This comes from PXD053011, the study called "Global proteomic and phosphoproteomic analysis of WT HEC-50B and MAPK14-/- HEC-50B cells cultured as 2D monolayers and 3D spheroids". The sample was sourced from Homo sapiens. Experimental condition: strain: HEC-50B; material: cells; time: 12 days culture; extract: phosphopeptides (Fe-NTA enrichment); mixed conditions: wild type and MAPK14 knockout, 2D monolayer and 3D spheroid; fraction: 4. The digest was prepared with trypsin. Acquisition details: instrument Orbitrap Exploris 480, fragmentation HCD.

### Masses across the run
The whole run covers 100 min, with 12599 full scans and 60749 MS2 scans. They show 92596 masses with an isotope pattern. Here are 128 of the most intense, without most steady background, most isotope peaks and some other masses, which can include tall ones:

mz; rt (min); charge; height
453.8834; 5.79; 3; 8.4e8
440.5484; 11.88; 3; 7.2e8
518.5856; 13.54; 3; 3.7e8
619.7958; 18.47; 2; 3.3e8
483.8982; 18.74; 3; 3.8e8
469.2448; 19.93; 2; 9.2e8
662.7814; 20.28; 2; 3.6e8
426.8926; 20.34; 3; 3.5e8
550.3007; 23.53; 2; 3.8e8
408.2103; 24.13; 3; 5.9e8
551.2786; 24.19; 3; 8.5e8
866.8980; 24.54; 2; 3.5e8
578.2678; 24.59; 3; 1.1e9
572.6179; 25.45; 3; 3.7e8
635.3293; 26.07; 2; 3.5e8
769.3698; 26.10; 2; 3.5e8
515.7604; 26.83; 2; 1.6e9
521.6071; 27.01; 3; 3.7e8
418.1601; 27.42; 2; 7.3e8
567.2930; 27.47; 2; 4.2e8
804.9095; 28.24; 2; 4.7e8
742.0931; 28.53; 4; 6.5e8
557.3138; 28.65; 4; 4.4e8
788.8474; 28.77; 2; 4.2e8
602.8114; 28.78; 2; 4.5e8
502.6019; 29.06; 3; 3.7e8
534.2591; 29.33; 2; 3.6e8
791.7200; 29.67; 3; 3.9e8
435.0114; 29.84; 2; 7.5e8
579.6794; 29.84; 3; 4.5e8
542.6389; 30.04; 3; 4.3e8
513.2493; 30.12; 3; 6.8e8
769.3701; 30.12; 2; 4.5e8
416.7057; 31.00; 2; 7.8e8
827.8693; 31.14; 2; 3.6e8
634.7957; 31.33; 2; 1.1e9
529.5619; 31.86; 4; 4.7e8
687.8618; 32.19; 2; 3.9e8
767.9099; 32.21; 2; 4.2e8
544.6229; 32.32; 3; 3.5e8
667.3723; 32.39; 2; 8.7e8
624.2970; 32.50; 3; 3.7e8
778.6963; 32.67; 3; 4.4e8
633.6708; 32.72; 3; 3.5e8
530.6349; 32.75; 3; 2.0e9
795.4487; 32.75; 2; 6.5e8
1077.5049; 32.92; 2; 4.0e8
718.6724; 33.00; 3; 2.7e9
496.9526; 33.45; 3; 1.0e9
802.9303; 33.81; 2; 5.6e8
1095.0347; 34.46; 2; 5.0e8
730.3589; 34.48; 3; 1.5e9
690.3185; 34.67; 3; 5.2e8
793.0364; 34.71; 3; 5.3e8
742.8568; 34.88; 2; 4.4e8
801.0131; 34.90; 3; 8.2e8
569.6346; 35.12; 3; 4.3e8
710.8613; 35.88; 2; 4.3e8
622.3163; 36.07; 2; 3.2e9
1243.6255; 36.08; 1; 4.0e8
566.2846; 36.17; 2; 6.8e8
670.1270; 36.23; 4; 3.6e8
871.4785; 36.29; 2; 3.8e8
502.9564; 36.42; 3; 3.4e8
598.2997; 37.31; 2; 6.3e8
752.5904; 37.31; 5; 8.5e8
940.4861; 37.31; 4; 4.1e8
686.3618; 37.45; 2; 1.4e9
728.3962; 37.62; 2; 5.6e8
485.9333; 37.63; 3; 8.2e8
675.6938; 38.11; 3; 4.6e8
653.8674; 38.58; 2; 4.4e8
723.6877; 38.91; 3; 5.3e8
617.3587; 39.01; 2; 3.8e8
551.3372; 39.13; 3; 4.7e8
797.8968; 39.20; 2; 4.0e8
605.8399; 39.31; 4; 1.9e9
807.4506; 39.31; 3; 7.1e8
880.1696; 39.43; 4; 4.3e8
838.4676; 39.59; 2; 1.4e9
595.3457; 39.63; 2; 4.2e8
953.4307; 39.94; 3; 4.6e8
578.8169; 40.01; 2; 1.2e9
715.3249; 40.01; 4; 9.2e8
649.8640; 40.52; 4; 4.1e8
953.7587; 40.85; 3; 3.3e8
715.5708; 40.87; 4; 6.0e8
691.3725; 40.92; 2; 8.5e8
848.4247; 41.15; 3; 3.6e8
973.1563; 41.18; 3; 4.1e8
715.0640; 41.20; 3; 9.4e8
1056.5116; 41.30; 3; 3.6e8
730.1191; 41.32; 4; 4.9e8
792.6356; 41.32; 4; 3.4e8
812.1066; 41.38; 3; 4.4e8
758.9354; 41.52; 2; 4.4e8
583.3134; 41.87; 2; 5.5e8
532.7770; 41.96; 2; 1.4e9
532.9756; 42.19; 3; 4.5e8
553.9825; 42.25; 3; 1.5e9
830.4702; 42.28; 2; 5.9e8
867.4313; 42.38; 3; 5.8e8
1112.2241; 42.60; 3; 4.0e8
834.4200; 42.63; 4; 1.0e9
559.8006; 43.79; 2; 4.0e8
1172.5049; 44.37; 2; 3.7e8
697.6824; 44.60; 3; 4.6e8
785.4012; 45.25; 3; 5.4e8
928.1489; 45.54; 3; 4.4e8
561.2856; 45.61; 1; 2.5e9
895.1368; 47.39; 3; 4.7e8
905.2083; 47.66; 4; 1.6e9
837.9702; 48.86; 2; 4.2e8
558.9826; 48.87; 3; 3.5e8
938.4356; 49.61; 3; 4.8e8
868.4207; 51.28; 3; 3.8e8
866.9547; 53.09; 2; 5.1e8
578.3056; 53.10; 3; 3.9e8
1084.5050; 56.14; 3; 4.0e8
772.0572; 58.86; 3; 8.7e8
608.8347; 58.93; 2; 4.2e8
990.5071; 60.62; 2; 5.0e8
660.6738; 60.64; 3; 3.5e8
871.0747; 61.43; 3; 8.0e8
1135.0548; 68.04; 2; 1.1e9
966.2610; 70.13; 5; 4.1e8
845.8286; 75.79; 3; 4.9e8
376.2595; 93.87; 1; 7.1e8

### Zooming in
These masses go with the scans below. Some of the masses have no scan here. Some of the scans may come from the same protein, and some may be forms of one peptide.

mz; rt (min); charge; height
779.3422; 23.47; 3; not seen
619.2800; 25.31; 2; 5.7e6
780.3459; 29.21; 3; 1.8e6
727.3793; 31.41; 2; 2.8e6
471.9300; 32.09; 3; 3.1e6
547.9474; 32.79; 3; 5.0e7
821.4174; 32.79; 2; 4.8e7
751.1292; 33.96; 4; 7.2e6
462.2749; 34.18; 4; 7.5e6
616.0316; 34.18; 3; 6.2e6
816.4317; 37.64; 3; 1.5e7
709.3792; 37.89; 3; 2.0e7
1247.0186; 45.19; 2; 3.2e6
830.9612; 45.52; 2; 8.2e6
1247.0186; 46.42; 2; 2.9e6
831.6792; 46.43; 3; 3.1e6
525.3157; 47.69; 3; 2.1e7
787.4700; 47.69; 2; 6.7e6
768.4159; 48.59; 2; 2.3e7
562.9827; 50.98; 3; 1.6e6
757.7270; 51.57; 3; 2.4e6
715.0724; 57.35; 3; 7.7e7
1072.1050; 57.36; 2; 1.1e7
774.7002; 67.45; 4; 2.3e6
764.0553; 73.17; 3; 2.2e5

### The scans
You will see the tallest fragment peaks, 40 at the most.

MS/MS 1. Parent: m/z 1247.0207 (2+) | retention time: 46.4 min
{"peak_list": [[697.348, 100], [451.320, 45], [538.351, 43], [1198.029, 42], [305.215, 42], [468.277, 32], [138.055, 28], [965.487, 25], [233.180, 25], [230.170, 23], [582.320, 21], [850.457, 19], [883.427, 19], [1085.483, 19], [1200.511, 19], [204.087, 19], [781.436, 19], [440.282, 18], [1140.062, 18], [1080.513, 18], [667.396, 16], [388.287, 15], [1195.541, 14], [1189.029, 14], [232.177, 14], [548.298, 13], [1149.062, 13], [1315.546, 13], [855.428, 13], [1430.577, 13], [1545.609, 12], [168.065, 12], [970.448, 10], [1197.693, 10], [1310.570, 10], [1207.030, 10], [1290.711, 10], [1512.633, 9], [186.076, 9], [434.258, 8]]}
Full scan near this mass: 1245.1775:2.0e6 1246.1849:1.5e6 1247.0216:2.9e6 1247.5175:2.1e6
Suggested sequence: (+304.21)-YNDWSDDDDDS(+79.97)NESK(+304.21)
Posterior probability: 0.99
Peak labels: intact tag 305.215, a1 440.282, y1 451.320, b1 468.277, y2 538.351, b2 582.320, y3 667.396, b3 697.348, y4 781.436, y5-H3PO4 850.457, a4 855.428, b4 883.427, y6-H3PO4 965.487, y7-H3PO4 1080.513, b6 1085.483, y8-H3PO4 1195.541, p-H3PO4++ 1198.029, b7 1200.511, y9-H3PO4 1310.570, b8 1315.546, b9 1430.577, y11-H3PO4 1512.633

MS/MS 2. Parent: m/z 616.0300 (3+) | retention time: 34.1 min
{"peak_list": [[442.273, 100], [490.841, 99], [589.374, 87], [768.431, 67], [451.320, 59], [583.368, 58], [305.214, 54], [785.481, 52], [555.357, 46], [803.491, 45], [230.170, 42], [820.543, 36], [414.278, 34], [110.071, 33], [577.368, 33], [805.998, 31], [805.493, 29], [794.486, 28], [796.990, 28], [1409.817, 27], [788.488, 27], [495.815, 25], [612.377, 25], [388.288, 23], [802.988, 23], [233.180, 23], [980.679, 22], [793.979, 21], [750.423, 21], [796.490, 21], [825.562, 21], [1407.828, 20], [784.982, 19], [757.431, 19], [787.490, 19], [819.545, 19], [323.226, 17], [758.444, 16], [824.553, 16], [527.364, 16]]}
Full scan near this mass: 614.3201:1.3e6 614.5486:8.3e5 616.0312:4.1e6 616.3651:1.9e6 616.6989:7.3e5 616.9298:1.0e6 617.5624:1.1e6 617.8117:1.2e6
Suggested sequence: (+304.21)-HLGSS(+79.97)PK(+304.21)K(+304.21)
Posterior probability: 0.90
Alternatives: (+304.21)-HLGS(+79.97)SPK(+304.21)K(+304.21) (0.10)
The site of the modification is ambiguous.
Peak labels (top candidate): imm(H) 110.071, intact tag 305.214, a1 414.278, b1 442.273, y1 451.320, y3++ 490.841, a2 527.364, b2 555.357, p-H3PO4+++ 583.368, b3 612.377, b5-H3PO4 768.431, y3 980.679

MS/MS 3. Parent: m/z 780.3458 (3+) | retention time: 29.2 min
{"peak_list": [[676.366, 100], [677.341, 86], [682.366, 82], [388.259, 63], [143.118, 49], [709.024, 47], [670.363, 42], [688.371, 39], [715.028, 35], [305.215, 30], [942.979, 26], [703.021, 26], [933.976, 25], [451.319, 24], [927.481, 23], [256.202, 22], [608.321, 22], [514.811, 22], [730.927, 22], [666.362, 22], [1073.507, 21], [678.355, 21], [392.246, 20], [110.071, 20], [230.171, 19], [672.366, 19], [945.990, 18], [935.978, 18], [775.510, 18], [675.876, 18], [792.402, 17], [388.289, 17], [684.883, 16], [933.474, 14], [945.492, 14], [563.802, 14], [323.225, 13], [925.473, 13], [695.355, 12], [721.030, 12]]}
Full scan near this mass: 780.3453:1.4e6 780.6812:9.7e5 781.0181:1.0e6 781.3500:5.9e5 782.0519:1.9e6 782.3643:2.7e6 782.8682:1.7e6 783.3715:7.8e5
Suggested sequence: (+304.21)-SSESPSS(+79.97)S(+79.97)PSS(+79.97)PARK(+304.21)
Posterior probability: 0.40
Alternatives: (+304.21)-SSESPS(+79.97)SS(+79.97)PSS(+79.97)PARK(+304.21) (0.25); (+304.21)-SSES(+79.97)PSSS(+79.97)PSS(+79.97)PARK(+304.21) (0.10); (+304.21)-SSESPS(+79.97)S(+79.97)SPSS(+79.97)PARK(+304.21) (0.05)
The site of the modification is ambiguous.
Peak labels (top candidate): intact tag 305.215, y4++ 388.259, b1 392.246, y1 451.319, y7-H3PO4++ 514.811, y7++ 563.802, b3 608.321, b4-H2O 677.341, b4 695.355, y4 775.510, b5 792.402

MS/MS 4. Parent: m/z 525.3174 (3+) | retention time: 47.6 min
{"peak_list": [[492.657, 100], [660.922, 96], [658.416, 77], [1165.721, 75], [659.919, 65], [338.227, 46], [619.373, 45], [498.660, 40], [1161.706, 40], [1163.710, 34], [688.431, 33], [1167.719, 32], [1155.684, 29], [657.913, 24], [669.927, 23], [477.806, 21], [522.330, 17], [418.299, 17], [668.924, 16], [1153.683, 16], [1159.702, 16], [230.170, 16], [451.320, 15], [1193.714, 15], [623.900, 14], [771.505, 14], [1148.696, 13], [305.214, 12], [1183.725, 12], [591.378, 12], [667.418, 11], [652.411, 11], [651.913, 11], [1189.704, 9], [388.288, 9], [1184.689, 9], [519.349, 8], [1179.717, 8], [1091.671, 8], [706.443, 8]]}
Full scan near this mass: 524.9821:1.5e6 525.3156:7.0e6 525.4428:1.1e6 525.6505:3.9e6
Suggested sequence: (+304.21)-LTRIPS(+79.97)AK(+304.21)
Posterior probability: 0.99
Peak labels: intact tag 305.214, b3++ 338.227, b1 418.299, y1 451.320, b6-H3PO4++ 477.806, p-H3PO4+++ 492.657, b2 519.349, y3-H3PO4 591.378, b3-NH3 658.416, y4-H3PO4 688.431, b4-NH3 771.505

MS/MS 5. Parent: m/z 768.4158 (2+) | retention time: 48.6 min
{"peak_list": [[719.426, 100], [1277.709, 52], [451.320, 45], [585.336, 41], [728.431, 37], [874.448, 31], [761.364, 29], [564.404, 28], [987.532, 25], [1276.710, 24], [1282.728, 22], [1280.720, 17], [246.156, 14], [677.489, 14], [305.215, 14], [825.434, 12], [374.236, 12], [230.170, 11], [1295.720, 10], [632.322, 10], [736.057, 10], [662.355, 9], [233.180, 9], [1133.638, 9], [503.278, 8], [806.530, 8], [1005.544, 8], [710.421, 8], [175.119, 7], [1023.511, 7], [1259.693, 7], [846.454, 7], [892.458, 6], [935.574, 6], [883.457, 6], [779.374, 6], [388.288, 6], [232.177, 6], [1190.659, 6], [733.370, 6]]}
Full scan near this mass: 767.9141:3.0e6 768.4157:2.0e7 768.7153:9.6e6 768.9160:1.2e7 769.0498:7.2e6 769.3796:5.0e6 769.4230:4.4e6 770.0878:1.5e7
Suggested sequence: (+304.21)-S(+79.97)EEEIIK(+304.21)
Posterior probability: 0.95
Peak labels: intact tag 305.215, y1 451.320, b2-H3PO4 503.278, y2 564.404, b3-H3PO4 632.322, y3 677.489, p-H3PO4++ 719.426, b4-H3PO4 761.364, y4 806.530, b5-H3PO4 874.448, y5 935.574, b6-H3PO4 987.532

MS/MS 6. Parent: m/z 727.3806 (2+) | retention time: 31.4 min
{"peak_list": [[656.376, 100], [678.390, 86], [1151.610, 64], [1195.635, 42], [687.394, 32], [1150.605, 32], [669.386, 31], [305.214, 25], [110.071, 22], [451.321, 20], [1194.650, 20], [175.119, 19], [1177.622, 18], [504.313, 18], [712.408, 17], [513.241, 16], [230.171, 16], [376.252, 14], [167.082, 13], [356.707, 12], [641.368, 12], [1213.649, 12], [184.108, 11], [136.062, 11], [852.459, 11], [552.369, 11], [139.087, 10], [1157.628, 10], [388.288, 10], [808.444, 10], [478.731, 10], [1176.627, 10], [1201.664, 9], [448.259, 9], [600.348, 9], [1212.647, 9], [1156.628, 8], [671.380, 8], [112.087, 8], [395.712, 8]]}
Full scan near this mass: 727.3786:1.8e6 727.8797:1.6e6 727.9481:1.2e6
Suggested sequence: (+304.21)-AQHALT(+79.97)SVSR
Posterior probability: 0.50
Alternatives: (+304.21)-AQHALTS(+79.97)VSR (0.15); (+304.21)-AQHALTSVS(+79.97)R (0.15)
The site of the modification is ambiguous.
Peak labels (top candidate): imm(H) 110.071, imm(R-NH3) 112.087, y1 175.119, intact tag 305.214, b1 376.252, y4 448.259, b2 504.313, b3 641.368, p-H3PO4++ 678.390, b4 712.408

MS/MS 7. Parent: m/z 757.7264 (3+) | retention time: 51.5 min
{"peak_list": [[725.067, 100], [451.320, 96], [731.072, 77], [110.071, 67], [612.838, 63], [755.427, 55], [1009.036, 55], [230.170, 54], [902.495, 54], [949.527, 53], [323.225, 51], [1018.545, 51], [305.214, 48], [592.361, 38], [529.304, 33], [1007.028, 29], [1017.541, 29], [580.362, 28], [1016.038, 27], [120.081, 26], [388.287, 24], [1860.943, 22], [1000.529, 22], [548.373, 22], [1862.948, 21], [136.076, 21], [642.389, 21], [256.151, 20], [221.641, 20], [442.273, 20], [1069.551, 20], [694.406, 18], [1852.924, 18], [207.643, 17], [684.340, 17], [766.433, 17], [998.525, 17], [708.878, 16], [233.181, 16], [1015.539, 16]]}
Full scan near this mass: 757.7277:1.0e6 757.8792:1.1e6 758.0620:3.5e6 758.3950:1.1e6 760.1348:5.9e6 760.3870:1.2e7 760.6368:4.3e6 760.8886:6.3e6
Suggested sequence: (+304.21)-SSLYFPRS(+79.97)PSANEK(+304.21)
Posterior probability: 0.99
Peak labels: imm(F) 120.081, imm(Y) 136.076, intact tag 305.214, y1 451.320, y2 580.362, b3 592.361, b8-H3PO4++ 612.838, y3 694.406, p-H3PO4+++ 725.067, b4 755.427, b5 902.495, y6 949.527, y7-H3PO4 1018.545

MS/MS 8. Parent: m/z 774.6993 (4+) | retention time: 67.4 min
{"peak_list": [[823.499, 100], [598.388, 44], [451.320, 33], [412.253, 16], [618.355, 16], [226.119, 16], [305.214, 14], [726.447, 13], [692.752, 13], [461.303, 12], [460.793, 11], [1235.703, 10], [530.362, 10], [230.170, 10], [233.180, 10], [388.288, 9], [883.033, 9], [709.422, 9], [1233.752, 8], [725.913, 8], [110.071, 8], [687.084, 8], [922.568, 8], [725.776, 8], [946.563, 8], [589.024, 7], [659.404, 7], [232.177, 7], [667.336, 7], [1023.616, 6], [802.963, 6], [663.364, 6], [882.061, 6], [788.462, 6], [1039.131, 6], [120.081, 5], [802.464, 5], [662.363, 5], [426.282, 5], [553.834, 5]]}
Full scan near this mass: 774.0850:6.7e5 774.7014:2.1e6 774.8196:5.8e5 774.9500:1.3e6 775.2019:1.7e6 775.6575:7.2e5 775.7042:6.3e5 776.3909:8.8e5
Suggested sequence: (+304.21)-K(+304.21)NS(+79.97)WEPK(+304.21)PITVPQFK(+304.21)
Posterior probability: 0.99
Peak labels: imm(F) 120.081, internal-PQ 226.119, intact tag 305.214, y4++ 412.253, b2++ 426.282, y1 451.320, b3-H3PO4++ 460.793, internal-PK(+304.21) 530.362, b4-H3PO4++ 553.834, y2 598.388, b5-H3PO4++ 618.355, internal-EPK(+304.21) 659.404, y3-NH3 709.422, y3 726.447, y4 823.499, y10++ 882.061, b7-H3PO4++ 883.033, y5 922.568, y6 1023.616, y8 1233.752, b5-H3PO4 1235.703

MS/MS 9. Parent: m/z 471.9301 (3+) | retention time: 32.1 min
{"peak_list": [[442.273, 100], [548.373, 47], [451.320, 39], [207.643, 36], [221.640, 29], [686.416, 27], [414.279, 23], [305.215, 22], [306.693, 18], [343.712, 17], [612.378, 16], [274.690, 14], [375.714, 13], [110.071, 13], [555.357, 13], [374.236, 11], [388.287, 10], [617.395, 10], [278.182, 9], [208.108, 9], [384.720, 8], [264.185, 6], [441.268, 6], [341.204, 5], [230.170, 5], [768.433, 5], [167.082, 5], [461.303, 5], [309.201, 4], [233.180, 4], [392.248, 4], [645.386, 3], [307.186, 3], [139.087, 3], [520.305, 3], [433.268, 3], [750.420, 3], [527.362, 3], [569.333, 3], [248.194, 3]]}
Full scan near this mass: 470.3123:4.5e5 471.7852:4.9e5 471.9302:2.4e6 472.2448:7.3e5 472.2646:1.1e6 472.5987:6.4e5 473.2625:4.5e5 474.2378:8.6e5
Relative to scan 2, the neutral mass is about 432.30 Da lighter. Shared peaks include that scan's b1, b2, b3 and y1. Shifted by that mass, divided by the ion's charge: scan 2's y3 to 548.373 (y2 here), y3++ to 274.690 (y2++ here).
Suggested sequence: (+304.21)-HLGSS(+79.97)PK(+304.21)
Posterior probability: 0.90
Alternatives: (+304.21)-HLGS(+79.97)SPK(+304.21) (0.05)
The site of the modification is ambiguous.
Peak labels (top candidate): imm(H) 110.071, b1++ 221.640, y2++ 274.690, b2++ 278.182, intact tag 305.215, b3++ 306.693, y3-H3PO4++ 309.201, b4-H2O++ 341.204, b5-H3PO4++ 384.720, a1 414.279, b1 442.273, y1 451.320, a2 527.362, y2 548.373, b2 555.357, b3 612.378, y3-H3PO4 617.395, b5-H3PO4 768.433

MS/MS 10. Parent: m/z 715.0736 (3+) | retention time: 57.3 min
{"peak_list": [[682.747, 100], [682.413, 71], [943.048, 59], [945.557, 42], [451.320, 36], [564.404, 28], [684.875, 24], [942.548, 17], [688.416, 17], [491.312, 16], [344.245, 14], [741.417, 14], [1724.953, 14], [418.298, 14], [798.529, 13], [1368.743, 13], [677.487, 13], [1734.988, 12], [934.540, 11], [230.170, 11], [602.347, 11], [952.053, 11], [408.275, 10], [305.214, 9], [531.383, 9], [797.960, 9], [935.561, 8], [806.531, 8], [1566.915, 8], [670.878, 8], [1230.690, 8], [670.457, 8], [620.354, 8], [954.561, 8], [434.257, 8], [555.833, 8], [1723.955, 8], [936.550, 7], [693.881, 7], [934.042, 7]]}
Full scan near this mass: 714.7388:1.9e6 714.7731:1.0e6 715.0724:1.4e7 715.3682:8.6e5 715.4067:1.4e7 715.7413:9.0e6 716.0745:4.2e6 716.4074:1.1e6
Relative to scan 5, the neutral mass is about 607.38 Da heavier. The peaks in common include scan 5's y1, y2, y3 and y4.
Suggested sequence: (+304.21)-IIRQPS(+79.97)EEEIIK(+304.21)
Posterior probability: 0.99
Peak labels: intact tag 305.214, b3++ 344.245, b4++ 408.275, b1 418.298, y1 451.320, b6-H3PO4++ 491.312, b2 531.383, b7-H3PO4++ 555.833, y2 564.404, b8-H3PO4++ 620.354, b3-NH3 670.457, y3 677.487, p-H3PO4+++ 682.413, p-H3PO4+++ M+1 682.747, b9-H3PO4++ 684.875, b10-H3PO4++ 741.417, b11-H3PO4++ 797.960, y4 806.531, y8-H3PO4 1230.690, b9-H3PO4 1368.743

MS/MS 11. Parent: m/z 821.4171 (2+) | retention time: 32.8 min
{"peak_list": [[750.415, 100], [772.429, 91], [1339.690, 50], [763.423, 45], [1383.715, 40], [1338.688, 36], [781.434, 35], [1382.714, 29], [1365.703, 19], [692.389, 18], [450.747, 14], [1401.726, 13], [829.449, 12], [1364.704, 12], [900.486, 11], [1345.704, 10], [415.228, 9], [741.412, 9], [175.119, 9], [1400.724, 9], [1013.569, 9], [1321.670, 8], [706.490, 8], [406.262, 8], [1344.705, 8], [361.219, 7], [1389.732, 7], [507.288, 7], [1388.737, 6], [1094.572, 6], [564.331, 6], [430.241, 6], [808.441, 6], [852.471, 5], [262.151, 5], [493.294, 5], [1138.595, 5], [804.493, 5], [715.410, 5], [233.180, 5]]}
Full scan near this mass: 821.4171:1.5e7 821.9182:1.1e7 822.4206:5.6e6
Suggested sequence: (+304.21)-TSAQHALTS(+79.97)VSR
Posterior probability: 0.95
Peak labels: y1 175.119, y2 262.151, y3 361.219, b1 406.262, y4-H3PO4 430.241, b6++ 450.747, b2 493.294, b7++ 507.288, b3 564.331, b4 692.389, y7-H3PO4 715.410, p-H3PO4++ 772.429, b5 829.449, y8-H3PO4 852.471, b6 900.486, b7 1013.569, y11-H3PO4 1138.595

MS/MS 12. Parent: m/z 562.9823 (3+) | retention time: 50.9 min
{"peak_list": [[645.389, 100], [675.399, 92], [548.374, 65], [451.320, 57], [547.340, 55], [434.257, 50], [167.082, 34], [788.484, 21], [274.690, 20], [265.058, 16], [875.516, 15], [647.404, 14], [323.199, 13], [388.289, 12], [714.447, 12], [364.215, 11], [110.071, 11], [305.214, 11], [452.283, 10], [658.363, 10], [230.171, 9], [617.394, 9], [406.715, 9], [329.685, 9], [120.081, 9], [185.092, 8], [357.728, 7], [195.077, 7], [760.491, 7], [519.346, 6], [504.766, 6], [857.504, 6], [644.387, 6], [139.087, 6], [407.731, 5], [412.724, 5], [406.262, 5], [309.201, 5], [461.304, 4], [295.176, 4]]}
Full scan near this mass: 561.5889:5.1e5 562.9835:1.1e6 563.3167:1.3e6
Suggested sequence: (+304.21)-EIQISPS(+79.97)PK(+304.21)
Posterior probability: 0.99
Peak labels: internal-SP-H2O 167.082, internal-SP 185.092, internal-PS(+79.97) 265.058, y2++ 274.690, intact tag 305.214, y3-H3PO4++ 309.201, y4-H3PO4++ 357.728, a1 406.262, y4++ 406.715, b1 434.257, y1 451.320, a2 519.346, b2 547.340, y2 548.374, y3-H3PO4 617.394, a3 647.404, b3 675.399, y4-H3PO4 714.447, a4 760.491, b4 788.484, b5-H2O 857.504, b5 875.516

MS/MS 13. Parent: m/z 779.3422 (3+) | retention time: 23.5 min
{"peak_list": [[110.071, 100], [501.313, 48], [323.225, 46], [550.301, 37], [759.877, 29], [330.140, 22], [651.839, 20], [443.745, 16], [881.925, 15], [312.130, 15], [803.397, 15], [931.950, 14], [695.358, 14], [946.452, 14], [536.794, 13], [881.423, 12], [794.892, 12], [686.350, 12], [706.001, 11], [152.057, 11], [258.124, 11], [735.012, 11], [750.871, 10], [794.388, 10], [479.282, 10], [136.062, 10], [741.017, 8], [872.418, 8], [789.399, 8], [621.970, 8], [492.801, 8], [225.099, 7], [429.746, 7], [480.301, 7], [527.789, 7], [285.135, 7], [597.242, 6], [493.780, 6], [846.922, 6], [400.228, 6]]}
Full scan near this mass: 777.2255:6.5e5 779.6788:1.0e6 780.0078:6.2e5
Suggested sequence: (+304.21)-RGGHSSVSTESESSS(+79.97)FHSS
Posterior probability: 0.40
Alternatives: (+304.21)-RGGHSSVSTESES(+79.97)SSFHSS (0.30); (+304.21)-RGGHSSVSTESESS(+79.97)SFHSS (0.15); (+304.21)-RGGHSSVSTES(+79.97)ESSSFHSS (0.10)
The site of the modification is ambiguous.
Peak labels (top candidate): imm(H) 110.071, internal-HS 225.099, internal-FH 285.135, y3-H2O 312.130, y3 330.140, b5++ 400.228, b6++ 443.745, b2-NH3 501.313, b8-H2O++ 527.789, b8++ 536.794, b10++ 651.839, b11-H2O++ 686.350, b11++ 695.358, b12-H2O++ 750.871, b12++ 759.877, b13-H2O++ 794.388, b13-H2O++ M+1 794.892, b13++ 803.397, b15-H3PO4++ 881.423, b15-H3PO4++ M+1 881.925

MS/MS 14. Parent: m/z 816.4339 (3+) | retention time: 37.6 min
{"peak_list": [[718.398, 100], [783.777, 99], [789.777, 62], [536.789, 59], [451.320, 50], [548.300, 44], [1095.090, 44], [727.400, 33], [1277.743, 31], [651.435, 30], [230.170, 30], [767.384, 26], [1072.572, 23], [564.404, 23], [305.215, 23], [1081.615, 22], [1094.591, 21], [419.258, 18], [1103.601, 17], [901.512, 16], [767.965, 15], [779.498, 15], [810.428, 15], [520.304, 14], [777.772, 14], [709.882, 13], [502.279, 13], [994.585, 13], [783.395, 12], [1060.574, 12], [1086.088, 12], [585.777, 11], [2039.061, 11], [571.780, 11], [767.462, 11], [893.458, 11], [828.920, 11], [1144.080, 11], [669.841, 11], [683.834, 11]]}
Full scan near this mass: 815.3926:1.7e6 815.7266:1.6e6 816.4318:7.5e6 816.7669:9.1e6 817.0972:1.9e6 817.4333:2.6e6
Suggested sequence: (+304.21)-NEPTTRS(+79.97)PVSSQQSLK(+304.21)
Posterior probability: 0.98
Peak labels: intact tag 305.215, b1 419.258, y1 451.320, b6++ 502.279, a2 520.304, b7-H3PO4++ 536.789, b2 548.300, y2 564.404, b7++ 585.777, y3 651.435, b9++ 683.834, y4 779.498, p-H3PO4+++ 783.777, p-H2O+++ 810.428, b14-H3PO4++ 893.458, y14-H3PO4++ 901.512, y6 994.585, b7-H3PO4 1072.572, y7 1081.615, y9 1277.743

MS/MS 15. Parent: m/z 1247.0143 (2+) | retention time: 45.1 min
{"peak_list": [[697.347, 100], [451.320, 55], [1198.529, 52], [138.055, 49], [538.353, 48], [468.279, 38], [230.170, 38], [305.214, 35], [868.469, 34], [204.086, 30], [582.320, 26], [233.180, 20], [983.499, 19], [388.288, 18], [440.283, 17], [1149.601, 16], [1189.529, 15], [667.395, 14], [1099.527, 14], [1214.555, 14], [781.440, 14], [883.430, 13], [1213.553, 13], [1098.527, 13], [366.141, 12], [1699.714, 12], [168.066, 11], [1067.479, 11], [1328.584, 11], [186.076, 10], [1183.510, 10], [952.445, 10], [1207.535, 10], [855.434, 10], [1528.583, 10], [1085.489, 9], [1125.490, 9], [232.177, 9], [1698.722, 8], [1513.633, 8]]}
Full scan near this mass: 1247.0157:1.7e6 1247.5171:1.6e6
Same precursor as scan 1. A modification may sit on another residue here, which would move the fragments between the two sites. Recurring here: that scan's b1, b2, b3, b4, y1, y2, y3 and y4.
Suggested sequence: (+304.21)-YNDWS(+79.97)DDDDDSNESK(+304.21)
Posterior probability: 0.99
Peak labels: intact tag 305.214, a1 440.283, y1 451.320, b1 468.279, y2 538.353, b2 582.320, y3 667.395, b3 697.347, y4 781.440, a4 855.434, y5 868.469, b4 883.430, b5-H3PO4 952.445, y6 983.499, b6-H3PO4 1067.479, y7 1098.527, y7 M+1 1099.527, y8 1213.553, y8 M+1 1214.555, y9 1328.584, y12-H3PO4 1698.722, y12-H3PO4 M+1 1699.714

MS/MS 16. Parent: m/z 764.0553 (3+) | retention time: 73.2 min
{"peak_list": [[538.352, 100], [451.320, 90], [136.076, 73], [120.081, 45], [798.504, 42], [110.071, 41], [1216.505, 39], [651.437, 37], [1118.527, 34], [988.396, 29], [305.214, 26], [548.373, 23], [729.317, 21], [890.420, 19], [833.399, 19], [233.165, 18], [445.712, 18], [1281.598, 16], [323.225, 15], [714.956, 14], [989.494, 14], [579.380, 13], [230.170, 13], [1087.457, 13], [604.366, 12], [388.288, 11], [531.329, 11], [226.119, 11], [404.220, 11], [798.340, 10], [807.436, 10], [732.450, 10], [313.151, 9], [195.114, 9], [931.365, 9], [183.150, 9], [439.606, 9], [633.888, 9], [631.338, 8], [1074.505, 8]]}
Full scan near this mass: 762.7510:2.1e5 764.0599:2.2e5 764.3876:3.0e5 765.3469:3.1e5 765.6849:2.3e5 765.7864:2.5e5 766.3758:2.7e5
Suggested sequence: (+304.21)-S(+79.97)QESDGVEYIFISK(+304.21)
Posterior probability: 0.99
Peak labels: imm(F) 120.081, imm(Y) 136.076, intact tag 305.214, y1 451.320, y2 538.352, b3-H3PO4 631.338, y3 651.437, b3 729.317, b4-H2O 798.340, y4 798.504, b5-H3PO4 833.399, b6-H3PO4 890.420, b5 931.365, b6 988.396, b7-H3PO4 989.494, b7 1087.457, b8-H3PO4 1118.527, b8 1216.505, b9-H3PO4 1281.598

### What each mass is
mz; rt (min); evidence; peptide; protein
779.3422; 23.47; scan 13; (+304.21)-RGGHSSVSTESESSS(+79.97)FHSS (site uncertain); CXCR4
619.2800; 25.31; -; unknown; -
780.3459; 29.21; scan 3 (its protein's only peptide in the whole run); (+304.21)-SSESPSS(+79.97)S(+79.97)PSS(+79.97)PARK(+304.21) (only a guess); DOP1B, if the peptide is right (rests on one peptide)
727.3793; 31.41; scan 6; (+304.21)-AQHALT(+79.97)SVSR (uncertain); CXCR4, if the peptide is right
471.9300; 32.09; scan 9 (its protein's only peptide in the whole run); (+304.21)-HLGSS(+79.97)PK(+304.21) (site uncertain); DSN1 (rests on one peptide)
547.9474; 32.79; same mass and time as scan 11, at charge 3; (+304.21)-TSAQHALTS(+79.97)VSR; CXCR4
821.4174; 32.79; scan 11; (+304.21)-TSAQHALTS(+79.97)VSR; CXCR4
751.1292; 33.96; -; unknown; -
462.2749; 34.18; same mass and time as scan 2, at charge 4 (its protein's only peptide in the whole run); (+304.21)-HLGSS(+79.97)PK(+304.21)K(+304.21) (site uncertain); DSN1 (rests on one peptide)
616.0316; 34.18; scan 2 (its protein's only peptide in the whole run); (+304.21)-HLGSS(+79.97)PK(+304.21)K(+304.21) (site uncertain); DSN1 (rests on one peptide)
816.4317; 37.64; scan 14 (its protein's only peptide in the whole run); (+304.21)-NEPTTRS(+79.97)PVSSQQSLK(+304.21); GCC2 (rests on one peptide)
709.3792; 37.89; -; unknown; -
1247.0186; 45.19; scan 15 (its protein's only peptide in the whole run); (+304.21)-YNDWS(+79.97)DDDDDSNESK(+304.21); ARMCX3 (rests on one peptide)
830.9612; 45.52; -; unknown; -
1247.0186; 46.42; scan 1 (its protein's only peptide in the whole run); (+304.21)-YNDWSDDDDDS(+79.97)NESK(+304.21); ARMCX3 (rests on one peptide)
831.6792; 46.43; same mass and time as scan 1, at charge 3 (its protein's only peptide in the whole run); (+304.21)-YNDWSDDDDDS(+79.97)NESK(+304.21); ARMCX3 (rests on one peptide)
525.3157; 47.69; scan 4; (+304.21)-LTRIPS(+79.97)AK(+304.21); PEA15
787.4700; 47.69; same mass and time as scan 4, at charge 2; (+304.21)-LTRIPS(+79.97)AK(+304.21); PEA15
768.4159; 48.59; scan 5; (+304.21)-S(+79.97)EEEIIK(+304.21); PEA15 (or a close relative)
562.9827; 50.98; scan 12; (+304.21)-EIQISPS(+79.97)PK(+304.21); FCHSD2
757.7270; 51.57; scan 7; (+304.21)-SSLYFPRS(+79.97)PSANEK(+304.21); FCHSD2
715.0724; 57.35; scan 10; (+304.21)-IIRQPS(+79.97)EEEIIK(+304.21); PEA15
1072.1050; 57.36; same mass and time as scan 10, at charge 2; (+304.21)-IIRQPS(+79.97)EEEIIK(+304.21); PEA15
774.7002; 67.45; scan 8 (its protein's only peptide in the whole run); (+304.21)-K(+304.21)NS(+79.97)WEPK(+304.21)PITVPQFK(+304.21); DOP1B (rests on one peptide)
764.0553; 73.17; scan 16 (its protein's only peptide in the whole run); (+304.21)-S(+79.97)QESDGVEYIFISK(+304.21); MPP7 (rests on one peptide)

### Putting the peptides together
- Scans 2 and 9: 2 peptides of Kinetochore-associated protein DSN1 homolog (DSN1, Q9H410). These scans cover residues 54-61 of its 356 residues.
- Scans 4, 5 and 10: 3 peptides of Astrocytic phosphoprotein PEA-15 (PEA15, Q15121). These scans cover residues 99-106 and 111-122 of its 130 residues. 1 of the peptides could also come from a close relative.
- Scans 7 and 12: 2 peptides of F-BAR and double SH3 domains protein 2 (FCHSD2, O94868). These scans cover residues 640-648 and 674-687 of its 740 residues.
- Scans 11 and 13: 2 peptides of C-X-C chemokine receptor type 4 (CXCR4, P61073). These scans cover residues 311-322 and 334-352 of its 352 residues. Scan 6 may belong here too.